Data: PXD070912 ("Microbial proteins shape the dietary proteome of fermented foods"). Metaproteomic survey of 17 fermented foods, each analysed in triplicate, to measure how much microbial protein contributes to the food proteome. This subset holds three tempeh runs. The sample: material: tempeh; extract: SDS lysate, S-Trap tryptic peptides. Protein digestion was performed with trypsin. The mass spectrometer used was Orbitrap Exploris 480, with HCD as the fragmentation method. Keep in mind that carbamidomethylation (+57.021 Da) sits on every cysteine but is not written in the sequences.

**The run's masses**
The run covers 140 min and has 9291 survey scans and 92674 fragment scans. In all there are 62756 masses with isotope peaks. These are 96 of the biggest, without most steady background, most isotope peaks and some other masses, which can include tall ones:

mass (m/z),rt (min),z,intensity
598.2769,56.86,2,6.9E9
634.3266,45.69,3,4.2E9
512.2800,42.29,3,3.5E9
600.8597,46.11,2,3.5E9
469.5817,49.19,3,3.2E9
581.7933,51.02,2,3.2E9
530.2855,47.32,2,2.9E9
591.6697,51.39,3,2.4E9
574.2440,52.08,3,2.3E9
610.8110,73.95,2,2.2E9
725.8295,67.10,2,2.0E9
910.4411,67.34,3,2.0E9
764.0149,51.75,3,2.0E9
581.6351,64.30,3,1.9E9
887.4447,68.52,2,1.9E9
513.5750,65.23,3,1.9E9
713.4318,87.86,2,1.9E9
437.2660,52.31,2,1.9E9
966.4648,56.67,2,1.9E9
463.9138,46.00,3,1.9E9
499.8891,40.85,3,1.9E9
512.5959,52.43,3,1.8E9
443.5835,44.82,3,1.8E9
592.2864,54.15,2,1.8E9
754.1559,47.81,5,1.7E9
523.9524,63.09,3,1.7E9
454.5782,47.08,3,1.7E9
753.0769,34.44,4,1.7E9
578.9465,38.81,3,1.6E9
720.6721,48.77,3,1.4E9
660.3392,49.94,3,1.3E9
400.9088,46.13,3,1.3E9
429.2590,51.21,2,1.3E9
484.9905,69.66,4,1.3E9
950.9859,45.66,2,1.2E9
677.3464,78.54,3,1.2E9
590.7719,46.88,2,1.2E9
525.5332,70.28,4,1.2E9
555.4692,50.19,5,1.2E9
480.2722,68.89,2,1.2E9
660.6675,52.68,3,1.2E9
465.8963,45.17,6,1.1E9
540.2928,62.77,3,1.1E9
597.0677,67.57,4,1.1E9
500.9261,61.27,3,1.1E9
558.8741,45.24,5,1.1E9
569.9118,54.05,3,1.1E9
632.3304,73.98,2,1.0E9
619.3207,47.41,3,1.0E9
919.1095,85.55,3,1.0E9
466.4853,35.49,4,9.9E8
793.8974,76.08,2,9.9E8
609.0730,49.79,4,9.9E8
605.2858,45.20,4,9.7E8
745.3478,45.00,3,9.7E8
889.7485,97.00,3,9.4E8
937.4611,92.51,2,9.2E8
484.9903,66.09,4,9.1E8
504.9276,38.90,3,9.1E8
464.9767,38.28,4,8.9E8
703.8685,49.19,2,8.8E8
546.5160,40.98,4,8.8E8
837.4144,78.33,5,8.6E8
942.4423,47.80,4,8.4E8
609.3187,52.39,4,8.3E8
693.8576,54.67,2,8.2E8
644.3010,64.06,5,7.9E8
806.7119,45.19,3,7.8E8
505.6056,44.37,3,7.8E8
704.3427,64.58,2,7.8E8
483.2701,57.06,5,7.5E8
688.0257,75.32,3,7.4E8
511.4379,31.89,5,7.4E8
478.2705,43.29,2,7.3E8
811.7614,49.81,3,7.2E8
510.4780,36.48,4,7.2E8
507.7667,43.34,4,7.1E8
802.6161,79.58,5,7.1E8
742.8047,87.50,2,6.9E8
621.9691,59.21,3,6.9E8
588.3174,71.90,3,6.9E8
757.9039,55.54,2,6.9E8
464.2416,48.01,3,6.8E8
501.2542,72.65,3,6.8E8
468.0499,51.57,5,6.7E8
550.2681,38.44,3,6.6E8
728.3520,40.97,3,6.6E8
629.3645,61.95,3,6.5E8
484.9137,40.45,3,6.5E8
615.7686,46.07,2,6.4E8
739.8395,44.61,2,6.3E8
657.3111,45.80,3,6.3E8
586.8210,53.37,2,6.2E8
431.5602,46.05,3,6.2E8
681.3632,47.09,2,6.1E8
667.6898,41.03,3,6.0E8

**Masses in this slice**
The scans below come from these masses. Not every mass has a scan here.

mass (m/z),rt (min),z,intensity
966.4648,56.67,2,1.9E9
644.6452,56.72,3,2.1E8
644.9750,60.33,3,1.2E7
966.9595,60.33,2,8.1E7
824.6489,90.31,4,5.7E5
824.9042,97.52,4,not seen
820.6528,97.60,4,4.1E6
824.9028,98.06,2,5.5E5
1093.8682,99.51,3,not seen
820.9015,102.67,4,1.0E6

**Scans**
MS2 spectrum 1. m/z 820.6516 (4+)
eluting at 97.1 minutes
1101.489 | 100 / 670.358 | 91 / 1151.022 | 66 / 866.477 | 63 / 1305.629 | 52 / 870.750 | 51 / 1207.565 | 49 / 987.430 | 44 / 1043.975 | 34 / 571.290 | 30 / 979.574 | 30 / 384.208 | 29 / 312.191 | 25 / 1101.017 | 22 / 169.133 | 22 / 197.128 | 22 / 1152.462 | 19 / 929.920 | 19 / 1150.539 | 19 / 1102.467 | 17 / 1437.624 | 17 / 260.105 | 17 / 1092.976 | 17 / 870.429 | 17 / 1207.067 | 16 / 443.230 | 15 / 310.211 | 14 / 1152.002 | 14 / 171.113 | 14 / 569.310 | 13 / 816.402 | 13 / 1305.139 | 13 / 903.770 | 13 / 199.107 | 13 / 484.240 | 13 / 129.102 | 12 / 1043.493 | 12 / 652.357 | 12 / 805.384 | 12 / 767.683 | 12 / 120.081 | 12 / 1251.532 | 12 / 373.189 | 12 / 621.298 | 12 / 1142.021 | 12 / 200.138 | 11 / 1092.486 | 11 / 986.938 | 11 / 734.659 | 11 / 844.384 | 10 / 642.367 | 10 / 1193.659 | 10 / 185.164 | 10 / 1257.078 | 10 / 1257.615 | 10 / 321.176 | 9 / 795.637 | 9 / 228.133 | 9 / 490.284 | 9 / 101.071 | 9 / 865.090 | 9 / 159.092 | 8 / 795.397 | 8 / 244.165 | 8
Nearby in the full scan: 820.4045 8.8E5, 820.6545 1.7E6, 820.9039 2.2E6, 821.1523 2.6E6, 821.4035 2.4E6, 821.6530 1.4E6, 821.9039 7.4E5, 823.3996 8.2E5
Candidate sequences:
#1 TPLMQVPVLVDLN[+0.9840]GNHLWVNCEQHYSSK [95%]
Ion assignments:
m/z 321.176: y3
m/z 484.240: y4
m/z 621.298: y5
m/z 1152.462: y9
m/z 1251.532: y10
m/z 1437.624: y11
m/z 844.384: y13(2+)
m/z 929.920: y15(2+)
m/z 987.430: y16(2+)
m/z 1043.975: y17(2+)
m/z 1101.489: y18(2+)
m/z 734.659: y18(3+)
m/z 1151.022: y19(2+)
m/z 767.683: y19(3+)
m/z 1207.565: y20(2+)
m/z 805.384: y20(3+)
m/z 1257.078: y21(2+)
m/z 1305.629: y22(2+)
m/z 870.750: y22(3+)
m/z 903.770: y23(3+)
m/z 199.107: b2
m/z 312.191: b3
m/z 443.230: b4
m/z 571.290: b5
m/z 670.358: b6
m/z 866.477: b8
m/z 979.574: b9
m/z 1193.659: b11
m/z 129.102: y1-18
m/z 1092.486: y18-18(2+)
m/z 1092.976: y18-17(2+)
m/z 1142.021: y19-18(2+)
m/z 652.357: b6-18
m/z 1257.615: b22-17(2+)
m/z 171.113: a2
m/z 642.367: a6
m/z 816.402: precursor-17(4+)
m/z 169.133: int(VP-28)
m/z 197.128: int(VP)
m/z 200.138: int(QV-28)
m/z 228.133: int(QV)
m/z 260.105: int(MQ)
m/z 310.211: int(PVL)
m/z 373.189: int(LMQ)
m/z 569.310: int(PLMQV)
m/z 101.071: imm Q
m/z 159.092: imm W

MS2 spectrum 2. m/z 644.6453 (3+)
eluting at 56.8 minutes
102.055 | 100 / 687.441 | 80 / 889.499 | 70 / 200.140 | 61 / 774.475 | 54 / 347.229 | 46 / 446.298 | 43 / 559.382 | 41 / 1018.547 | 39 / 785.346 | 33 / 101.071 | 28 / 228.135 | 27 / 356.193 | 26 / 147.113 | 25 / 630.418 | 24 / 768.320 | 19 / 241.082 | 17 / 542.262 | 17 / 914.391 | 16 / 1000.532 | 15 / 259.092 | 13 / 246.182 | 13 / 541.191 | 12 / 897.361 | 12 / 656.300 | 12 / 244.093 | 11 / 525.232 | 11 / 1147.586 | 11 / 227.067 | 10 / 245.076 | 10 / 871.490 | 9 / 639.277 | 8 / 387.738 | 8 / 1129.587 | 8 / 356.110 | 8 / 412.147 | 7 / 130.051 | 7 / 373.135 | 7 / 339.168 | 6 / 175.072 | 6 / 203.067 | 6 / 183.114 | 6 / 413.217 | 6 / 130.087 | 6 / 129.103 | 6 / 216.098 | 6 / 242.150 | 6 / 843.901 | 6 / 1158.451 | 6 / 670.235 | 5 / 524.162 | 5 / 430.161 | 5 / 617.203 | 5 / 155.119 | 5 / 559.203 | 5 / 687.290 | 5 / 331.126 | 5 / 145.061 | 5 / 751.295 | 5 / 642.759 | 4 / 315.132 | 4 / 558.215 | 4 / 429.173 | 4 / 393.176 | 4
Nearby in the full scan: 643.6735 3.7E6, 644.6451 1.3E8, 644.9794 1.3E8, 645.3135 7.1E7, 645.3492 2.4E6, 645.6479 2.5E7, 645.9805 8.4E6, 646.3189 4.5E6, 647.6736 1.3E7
Candidate sequences:
#1 NLQGENEEEDSGAIVTVK [99%]
Ion assignments:
m/z 147.113: y1
m/z 246.182: y2
m/z 347.229: y3
m/z 446.298: y4
m/z 559.382: y5
m/z 630.418: y6
m/z 687.441: y7
m/z 774.475: y8
m/z 387.738: y8(2+)
m/z 889.499: y9
m/z 1018.547: y10
m/z 1147.586: y11
m/z 228.135: b2
m/z 356.193: b3
m/z 413.217: b4
m/z 542.262: b5
m/z 656.300: b6
m/z 785.346: b7
m/z 914.391: b8
m/z 1158.451: b10
m/z 129.103: y1-18
m/z 130.087: y1-17
m/z 871.490: y9-18
m/z 1000.532: y10-18
m/z 843.901: y16-18(2+)
m/z 339.168: b3-17
m/z 525.232: b5-17
m/z 639.277: b6-17
m/z 768.320: b7-17
m/z 897.361: b8-17
m/z 200.140: a2
m/z 145.061: int(SG)
m/z 175.072: int(DS-28)
m/z 203.067: int(DS)
m/z 216.098: int(SGA)
m/z 227.067: int(ED-18)
m/z 241.082: int(EE-18)
m/z 242.150: int(LQ)
m/z 244.093: int(EN)
m/z 245.076: int(ED)
m/z 259.092: int(EE)
m/z 315.132: int(QGE)
m/z 331.126: int(DSGA)
m/z 373.135: int(ENE)
m/z 429.173: int(QGEN)
m/z 430.161: int(GENE)
m/z 101.071: imm Q
m/z 102.055: imm E

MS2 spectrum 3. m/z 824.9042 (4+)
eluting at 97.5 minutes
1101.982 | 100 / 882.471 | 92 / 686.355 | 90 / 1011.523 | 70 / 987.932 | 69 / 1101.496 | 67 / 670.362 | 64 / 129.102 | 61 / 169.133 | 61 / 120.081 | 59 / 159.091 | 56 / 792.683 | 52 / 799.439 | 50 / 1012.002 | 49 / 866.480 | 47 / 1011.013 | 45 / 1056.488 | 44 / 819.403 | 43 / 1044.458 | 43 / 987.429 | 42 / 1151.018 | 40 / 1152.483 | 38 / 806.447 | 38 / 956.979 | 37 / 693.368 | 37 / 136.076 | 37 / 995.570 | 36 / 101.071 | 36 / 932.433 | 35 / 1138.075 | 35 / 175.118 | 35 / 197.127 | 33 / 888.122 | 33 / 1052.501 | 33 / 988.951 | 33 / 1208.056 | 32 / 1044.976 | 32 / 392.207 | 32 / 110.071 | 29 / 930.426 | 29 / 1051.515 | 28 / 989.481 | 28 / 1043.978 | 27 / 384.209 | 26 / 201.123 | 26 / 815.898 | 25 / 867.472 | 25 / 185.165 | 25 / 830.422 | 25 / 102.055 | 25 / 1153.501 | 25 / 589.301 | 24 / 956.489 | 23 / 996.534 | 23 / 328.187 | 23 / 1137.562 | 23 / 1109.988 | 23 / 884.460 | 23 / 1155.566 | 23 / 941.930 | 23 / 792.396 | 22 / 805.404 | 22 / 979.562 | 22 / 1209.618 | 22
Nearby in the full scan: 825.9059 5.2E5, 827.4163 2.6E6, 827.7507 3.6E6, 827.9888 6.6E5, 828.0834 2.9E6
Candidate sequences:
#1 TPLM[+15.9949]QVPVLVDLN[+0.9840]GNHLWVNCEQHYSSK via the M+1 peak [35%]
#2 TPLM[+15.9949]QVPVLVDLNGN[+0.9840]HLWVNCEQHYSSK via the M+1 peak [30%]
#3 TPLM[+15.9949]QVPVLVDLN[+0.9840]GN[+0.9840]HLWVNCEQHYSSK [10%]
#4 TP[+15.9949]LMQVPVLVDLN[+0.9840]GN[+0.9840]HLWVNCEQHYSSK [5%]
#5 none of these [20%]
Ion assignments (top candidate):
m/z 1152.483: y9
m/z 987.429: y16(2+)
m/z 1043.978: y17(2+)
m/z 1101.496: y18(2+)
m/z 1151.018: y19(2+)
m/z 686.355: b6
m/z 882.471: b8
m/z 995.570: b9
m/z 1209.618: b21(2+)
m/z 129.102: y1-18
m/z 328.187: int(LVD)
m/z 101.071: imm Q
m/z 102.055: imm E
m/z 110.071: imm H
m/z 136.076: imm Y
m/z 159.091: imm W
m/z 987.932: y16(2+) iso1

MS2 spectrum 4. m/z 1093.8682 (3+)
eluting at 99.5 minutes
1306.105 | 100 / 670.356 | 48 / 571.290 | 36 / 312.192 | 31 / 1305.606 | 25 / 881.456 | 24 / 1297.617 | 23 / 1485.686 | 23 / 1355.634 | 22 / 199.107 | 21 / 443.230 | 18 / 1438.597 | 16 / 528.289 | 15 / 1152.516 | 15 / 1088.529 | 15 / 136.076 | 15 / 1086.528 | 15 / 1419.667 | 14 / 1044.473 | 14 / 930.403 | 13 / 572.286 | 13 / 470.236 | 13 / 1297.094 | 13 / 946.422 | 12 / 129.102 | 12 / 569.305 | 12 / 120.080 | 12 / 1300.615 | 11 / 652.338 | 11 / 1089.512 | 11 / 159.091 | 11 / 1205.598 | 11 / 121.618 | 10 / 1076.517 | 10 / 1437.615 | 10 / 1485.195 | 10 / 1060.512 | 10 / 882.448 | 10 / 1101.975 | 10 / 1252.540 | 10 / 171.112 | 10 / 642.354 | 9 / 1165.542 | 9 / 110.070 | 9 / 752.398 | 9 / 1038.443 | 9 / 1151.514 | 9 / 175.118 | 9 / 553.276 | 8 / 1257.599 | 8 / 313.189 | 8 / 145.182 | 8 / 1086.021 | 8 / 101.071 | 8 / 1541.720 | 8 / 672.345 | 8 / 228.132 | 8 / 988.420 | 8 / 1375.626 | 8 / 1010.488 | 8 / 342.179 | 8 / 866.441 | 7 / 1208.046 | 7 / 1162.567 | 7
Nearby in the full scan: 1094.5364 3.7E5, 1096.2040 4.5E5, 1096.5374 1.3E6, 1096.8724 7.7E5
Same neutral mass as scan 1, at another charge, but 2 min later. A modification may sit on another residue here, which would move the fragments between the two sites. Recurring here: scan 1's b2, b3, b4, b5, b6 and y22(2+).
Candidate sequences:
#1 TPLMQVPVLVDLNGNHLWVN[+0.9840]CEQHYSSK [70%]
#2 TPLMQVPVLVDLNGN[+0.9840]HLWVNCEQHYSSK [5%]
#3 TPLMQVPVLVDLNGNHLWVNCEQ[+0.9840]HYSSK [5%]
#4 none of these [20%]
The doubt is over which residue is modified.
Ion assignments (top candidate):
m/z 1038.443: y8
m/z 1252.540: y10
m/z 1438.597: y11
m/z 930.403: y15(2+)
m/z 1305.606: y22(2+)
m/z 199.107: b2
m/z 312.192: b3
m/z 443.230: b4
m/z 571.290: b5
m/z 670.356: b6
m/z 129.102: y1-18
m/z 1297.094: y22-17(2+)
m/z 553.276: b5-18
m/z 652.338: b6-18
m/z 1257.599: b22-17(2+)
m/z 171.112: a2
m/z 569.305: int(PLMQV)
m/z 101.071: imm Q
m/z 110.070: imm H
m/z 136.076: imm Y
m/z 159.091: imm W

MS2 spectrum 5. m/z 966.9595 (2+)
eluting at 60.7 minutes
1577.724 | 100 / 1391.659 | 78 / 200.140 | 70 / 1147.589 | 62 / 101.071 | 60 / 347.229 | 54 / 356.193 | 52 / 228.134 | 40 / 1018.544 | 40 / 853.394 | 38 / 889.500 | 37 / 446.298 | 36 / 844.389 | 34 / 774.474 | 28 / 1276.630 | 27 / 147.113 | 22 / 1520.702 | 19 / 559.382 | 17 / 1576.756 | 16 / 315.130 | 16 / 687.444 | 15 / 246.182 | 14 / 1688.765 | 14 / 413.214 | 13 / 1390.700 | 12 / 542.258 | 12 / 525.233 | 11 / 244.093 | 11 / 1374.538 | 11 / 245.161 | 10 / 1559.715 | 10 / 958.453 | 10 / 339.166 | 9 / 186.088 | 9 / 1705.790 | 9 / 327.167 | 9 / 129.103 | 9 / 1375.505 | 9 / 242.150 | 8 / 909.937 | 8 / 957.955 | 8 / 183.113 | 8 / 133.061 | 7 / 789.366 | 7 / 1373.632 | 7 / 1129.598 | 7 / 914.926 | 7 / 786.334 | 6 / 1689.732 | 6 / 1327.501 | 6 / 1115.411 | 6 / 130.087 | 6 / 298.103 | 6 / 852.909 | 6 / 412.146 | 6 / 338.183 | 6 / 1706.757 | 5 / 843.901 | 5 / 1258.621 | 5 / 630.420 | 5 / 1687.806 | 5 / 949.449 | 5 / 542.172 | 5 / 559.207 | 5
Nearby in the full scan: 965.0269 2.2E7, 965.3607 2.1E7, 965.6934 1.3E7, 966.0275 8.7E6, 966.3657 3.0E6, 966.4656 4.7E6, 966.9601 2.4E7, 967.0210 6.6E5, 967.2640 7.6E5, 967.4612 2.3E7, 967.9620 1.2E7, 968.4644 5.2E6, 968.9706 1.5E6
Against scan 2, the neutral mass is about 0.99 Da heavier. Shared peaks include scan 2's y4, y5, y6, y7, y8, y9, y10 and y11. Shifted by that mass: that scan's b7 to 786.334.
Candidate sequences:
#1 NLQGEN[+0.9840]EEEDSGAIVTVK [99%]
Ion assignments:
m/z 147.113: y1
m/z 246.182: y2
m/z 347.229: y3
m/z 446.298: y4
m/z 559.382: y5
m/z 630.420: y6
m/z 687.444: y7
m/z 774.474: y8
m/z 889.500: y9
m/z 1018.544: y10
m/z 1147.589: y11
m/z 1276.630: y12
m/z 1391.659: y13
m/z 1520.702: y14
m/z 1577.724: y15
m/z 789.366: y15(2+)
m/z 1705.790: y16
m/z 853.394: y16(2+)
m/z 909.937: y17(2+)
m/z 228.134: b2
m/z 356.193: b3
m/z 413.214: b4
m/z 542.258: b5
m/z 786.334: b7
m/z 1374.538: b13
m/z 129.103: y1-18
m/z 130.087: y1-17
m/z 1258.621: y12-18
m/z 1559.715: y15-18
m/z 1688.765: y16-17
m/z 844.389: y16-18(2+)
m/z 338.183: b3-18
m/z 339.166: b3-17
m/z 525.233: b5-17
m/z 200.140: a2
m/z 957.955: precursor-18(2+)
m/z 958.453: precursor-17(2+)
m/z 186.088: int(QG)
m/z 242.150: int(LQ)
m/z 315.130: int(QGE)
m/z 101.071: imm Q

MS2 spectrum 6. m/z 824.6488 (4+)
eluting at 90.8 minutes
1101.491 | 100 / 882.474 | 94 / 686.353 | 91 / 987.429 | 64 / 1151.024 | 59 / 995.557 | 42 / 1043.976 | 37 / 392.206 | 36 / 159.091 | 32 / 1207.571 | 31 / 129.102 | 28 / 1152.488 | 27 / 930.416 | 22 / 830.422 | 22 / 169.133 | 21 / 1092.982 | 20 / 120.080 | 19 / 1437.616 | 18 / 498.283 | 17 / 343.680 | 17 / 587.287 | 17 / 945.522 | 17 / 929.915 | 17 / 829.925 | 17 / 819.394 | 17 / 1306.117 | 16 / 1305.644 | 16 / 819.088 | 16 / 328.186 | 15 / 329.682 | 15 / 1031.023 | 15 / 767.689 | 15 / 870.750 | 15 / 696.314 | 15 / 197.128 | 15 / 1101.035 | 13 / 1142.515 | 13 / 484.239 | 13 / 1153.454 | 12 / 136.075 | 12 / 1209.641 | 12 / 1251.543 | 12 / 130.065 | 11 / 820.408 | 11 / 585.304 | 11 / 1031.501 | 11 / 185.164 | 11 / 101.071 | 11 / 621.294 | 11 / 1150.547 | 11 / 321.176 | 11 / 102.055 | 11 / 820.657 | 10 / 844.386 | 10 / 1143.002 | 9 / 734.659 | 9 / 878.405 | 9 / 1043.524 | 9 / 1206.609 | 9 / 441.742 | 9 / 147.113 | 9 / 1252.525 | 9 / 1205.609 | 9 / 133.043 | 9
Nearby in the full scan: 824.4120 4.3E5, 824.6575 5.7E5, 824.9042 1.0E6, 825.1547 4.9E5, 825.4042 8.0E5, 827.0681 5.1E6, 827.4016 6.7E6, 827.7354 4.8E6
Relative to scan 1, this peptide measures about 15.99 Da heavier. Recurring here: that scan's y16(2+), y17(2+), y18(2+), y18(3+), y19(2+), y19(3+), y20(2+) and y22(3+). Shifted by that mass: that scan's b5 to 587.287, b6 to 686.353, b8 to 882.474, b9 to 995.557, b11 to 1209.641.
Candidate sequences:
#1 TPLM[+15.9949]QVPVLVDLN[+0.9840]GNHLWVNCEQHYSSK [80%]
#2 TP[+15.9949]LMQVPVLVDLNGN[+0.9840]HLWVNCEQHYSSK [10%]
#3 TPLM[+15.9949]QVPVLVDLNGN[+0.9840]HLWVNCEQHYSSK [10%]
The doubt is over which residue is modified.
Ion assignments (top candidate):
m/z 147.113: y1
m/z 321.176: y3
m/z 484.239: y4
m/z 621.294: y5
m/z 878.405: y7
m/z 1152.488: y9
m/z 1251.543: y10
m/z 1437.616: y11
m/z 844.386: y13(2+)
m/z 929.915: y15(2+)
m/z 987.429: y16(2+)
m/z 1043.976: y17(2+)
m/z 696.314: y17(3+)
m/z 1101.491: y18(2+)
m/z 734.659: y18(3+)
m/z 1151.024: y19(2+)
m/z 767.689: y19(3+)
m/z 1207.571: y20(2+)
m/z 870.750: y22(3+)
m/z 587.287: b5
m/z 686.353: b6
m/z 882.474: b8
m/z 995.557: b9
m/z 1209.641: b11
m/z 129.102: y1-18
m/z 1092.982: y18-17(2+)
m/z 1142.515: y19-17(2+)
m/z 169.133: int(VP-28)
m/z 197.128: int(VP)
m/z 328.186: int(LVD)
m/z 585.304: int(PLM[+15.9949]QV)
m/z 101.071: imm Q
m/z 102.055: imm E
m/z 133.043: imm C(cam)
m/z 136.075: imm Y
m/z 159.091: imm W
m/z 930.416: y15(2+) iso1

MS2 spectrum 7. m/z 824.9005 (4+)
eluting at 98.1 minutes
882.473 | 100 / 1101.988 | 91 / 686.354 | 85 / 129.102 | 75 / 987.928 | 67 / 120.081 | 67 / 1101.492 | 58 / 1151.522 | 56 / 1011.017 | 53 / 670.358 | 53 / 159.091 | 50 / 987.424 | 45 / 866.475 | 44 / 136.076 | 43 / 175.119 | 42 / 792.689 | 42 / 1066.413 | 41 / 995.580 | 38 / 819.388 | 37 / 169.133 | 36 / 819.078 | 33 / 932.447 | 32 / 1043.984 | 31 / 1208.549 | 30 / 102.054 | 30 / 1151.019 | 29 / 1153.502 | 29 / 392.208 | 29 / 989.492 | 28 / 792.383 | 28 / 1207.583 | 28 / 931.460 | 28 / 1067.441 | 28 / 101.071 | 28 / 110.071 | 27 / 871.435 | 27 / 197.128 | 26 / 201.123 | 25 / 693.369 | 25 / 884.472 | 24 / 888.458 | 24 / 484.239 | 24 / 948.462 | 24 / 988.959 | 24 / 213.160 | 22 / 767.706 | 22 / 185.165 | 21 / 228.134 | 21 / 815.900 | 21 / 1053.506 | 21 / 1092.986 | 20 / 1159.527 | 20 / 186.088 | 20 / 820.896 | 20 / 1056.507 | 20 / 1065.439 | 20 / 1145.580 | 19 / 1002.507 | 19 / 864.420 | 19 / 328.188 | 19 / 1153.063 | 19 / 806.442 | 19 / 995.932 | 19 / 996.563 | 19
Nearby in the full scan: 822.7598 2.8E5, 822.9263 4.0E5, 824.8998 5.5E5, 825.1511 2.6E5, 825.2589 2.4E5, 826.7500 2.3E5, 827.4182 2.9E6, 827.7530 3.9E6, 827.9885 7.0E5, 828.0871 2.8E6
Candidate sequences:
#1 TPLM[+15.9949]QVPVLVDLN[+0.9840]GNHLWVNCEQHYSSK via the M+1 peak [40%]
#2 TPLM[+15.9949]QVPVLVDLN[+0.9840]GN[+0.9840]HLWVNCEQHYSSK [15%]
#3 TPLM[+15.9949]QVPVLVDLN[+0.9840]GNHLWVN[+0.9840]CEQHYSSK [15%]
#4 TPLM[+15.9949]QVPVLVDLN[+0.9840]GNHLWVNCEQ[+0.9840]HYSSK [5%]
#5 none of these [25%]
Ion assignments (top candidate):
m/z 484.239: y4
m/z 987.424: y16(2+)
m/z 1043.984: y17(2+)
m/z 1101.492: y18(2+)
m/z 1151.019: y19(2+)
m/z 1207.583: y20(2+)
m/z 686.354: b6
m/z 882.473: b8
m/z 129.102: y1-18
m/z 1092.986: y18-17(2+)
m/z 328.188: int(LVD)
m/z 101.071: imm Q
m/z 102.054: imm E
m/z 110.071: imm H
m/z 136.076: imm Y
m/z 159.091: imm W
m/z 987.928: y16(2+) iso1
m/z 1101.988: y18(2+) iso1
m/z 1151.522: y19(2+) iso1

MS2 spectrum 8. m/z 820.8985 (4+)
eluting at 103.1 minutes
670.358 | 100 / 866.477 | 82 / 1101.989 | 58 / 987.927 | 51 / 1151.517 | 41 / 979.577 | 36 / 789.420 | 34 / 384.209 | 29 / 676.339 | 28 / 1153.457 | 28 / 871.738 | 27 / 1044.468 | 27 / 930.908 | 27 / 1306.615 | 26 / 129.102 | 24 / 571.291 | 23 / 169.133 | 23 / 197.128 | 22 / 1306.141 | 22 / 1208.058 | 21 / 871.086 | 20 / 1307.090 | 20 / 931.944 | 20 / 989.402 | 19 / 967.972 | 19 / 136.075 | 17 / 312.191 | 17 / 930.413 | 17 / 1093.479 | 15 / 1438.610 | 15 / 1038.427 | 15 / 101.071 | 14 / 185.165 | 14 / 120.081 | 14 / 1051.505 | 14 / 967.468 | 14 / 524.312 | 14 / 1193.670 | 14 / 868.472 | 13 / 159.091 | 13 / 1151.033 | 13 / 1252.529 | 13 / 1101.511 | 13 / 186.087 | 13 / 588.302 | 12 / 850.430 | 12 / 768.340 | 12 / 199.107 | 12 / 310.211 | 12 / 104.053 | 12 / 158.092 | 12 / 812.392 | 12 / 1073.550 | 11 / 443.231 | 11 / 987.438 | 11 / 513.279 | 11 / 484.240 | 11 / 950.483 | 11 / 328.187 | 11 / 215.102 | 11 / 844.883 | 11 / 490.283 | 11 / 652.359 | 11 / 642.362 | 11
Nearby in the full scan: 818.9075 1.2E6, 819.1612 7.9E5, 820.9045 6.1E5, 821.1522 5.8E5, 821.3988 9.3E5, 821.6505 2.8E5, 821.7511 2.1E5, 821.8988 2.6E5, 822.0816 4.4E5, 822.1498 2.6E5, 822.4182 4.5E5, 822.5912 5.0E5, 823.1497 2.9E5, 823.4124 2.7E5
Relative to scan 1, this peptide measures about 0.99 Da heavier. Recurring here: scan 1's b3, b4, b5, b6, b8, b9, b11 and y4. Shifted by that mass, divided by the ion's charge: that scan's y9 to 1153.457, y10 to 1252.529, y11 to 1438.610, y13(2+) to 844.883, y15(2+) to 930.413.
Candidate sequences:
#1 TPLMQVPVLVDLN[+0.9840]GNHLWVN[+0.9840]CEQHYSSK [85%]
#2 TPLMQVPVLVDLNGN[+0.9840]HLWVN[+0.9840]CEQHYSSK [10%]
The doubt is over which residue is modified.
Ion assignments (top candidate):
m/z 484.240: y4
m/z 1038.427: y8
m/z 1153.457: y9
m/z 1252.529: y10
m/z 1438.610: y11
m/z 844.883: y13(2+)
m/z 930.413: y15(2+)
m/z 987.927: y16(2+)
m/z 1044.468: y17(2+)
m/z 1101.989: y18(2+)
m/z 1151.517: y19(2+)
m/z 1208.058: y20(2+)
m/z 1306.141: y22(2+)
m/z 871.086: y22(3+)
m/z 199.107: b2
m/z 312.191: b3
m/z 443.231: b4
m/z 571.291: b5
m/z 670.358: b6
m/z 866.477: b8
m/z 979.577: b9
m/z 1193.670: b11
m/z 129.102: y1-18
m/z 1093.479: y18-17(2+)
m/z 652.359: b6-18
m/z 642.362: a6
m/z 169.133: int(VP-28)
m/z 197.128: int(VP)
m/z 215.102: int(VD)
m/z 310.211: int(PVL)
m/z 328.187: int(LVD)
m/z 524.312: int(PVLVD)
m/z 101.071: imm Q
m/z 104.053: imm M
m/z 136.075: imm Y
m/z 159.091: imm W
m/z 930.908: y15(2+) iso1

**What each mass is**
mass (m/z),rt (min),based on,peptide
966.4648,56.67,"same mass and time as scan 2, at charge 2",NLQGENEEEDSGAIVTVK
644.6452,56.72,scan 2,NLQGENEEEDSGAIVTVK
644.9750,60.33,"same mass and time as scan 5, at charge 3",NLQGEN[+0.9840]EEEDSGAIVTVK
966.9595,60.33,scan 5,NLQGEN[+0.9840]EEEDSGAIVTVK
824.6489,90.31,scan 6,TPLM[+15.9949]QVPVLVDLN[+0.9840]GNHLWVNCEQHYSSK (site uncertain)
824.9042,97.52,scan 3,TPLM[+15.9949]QVPVLVDLN[+0.9840]GNHLWVNCEQHYSSK via the M+1 peak (modification uncertain)
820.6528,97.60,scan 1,TPLMQVPVLVDLN[+0.9840]GNHLWVNCEQHYSSK
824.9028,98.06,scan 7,TPLM[+15.9949]QVPVLVDLN[+0.9840]GNHLWVNCEQHYSSK via the M+1 peak (only a guess)
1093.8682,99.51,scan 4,TPLMQVPVLVDLNGNHLWVN[+0.9840]CEQHYSSK (uncertain)
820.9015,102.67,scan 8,TPLMQVPVLVDLN[+0.9840]GNHLWVN[+0.9840]CEQHYSSK (site uncertain)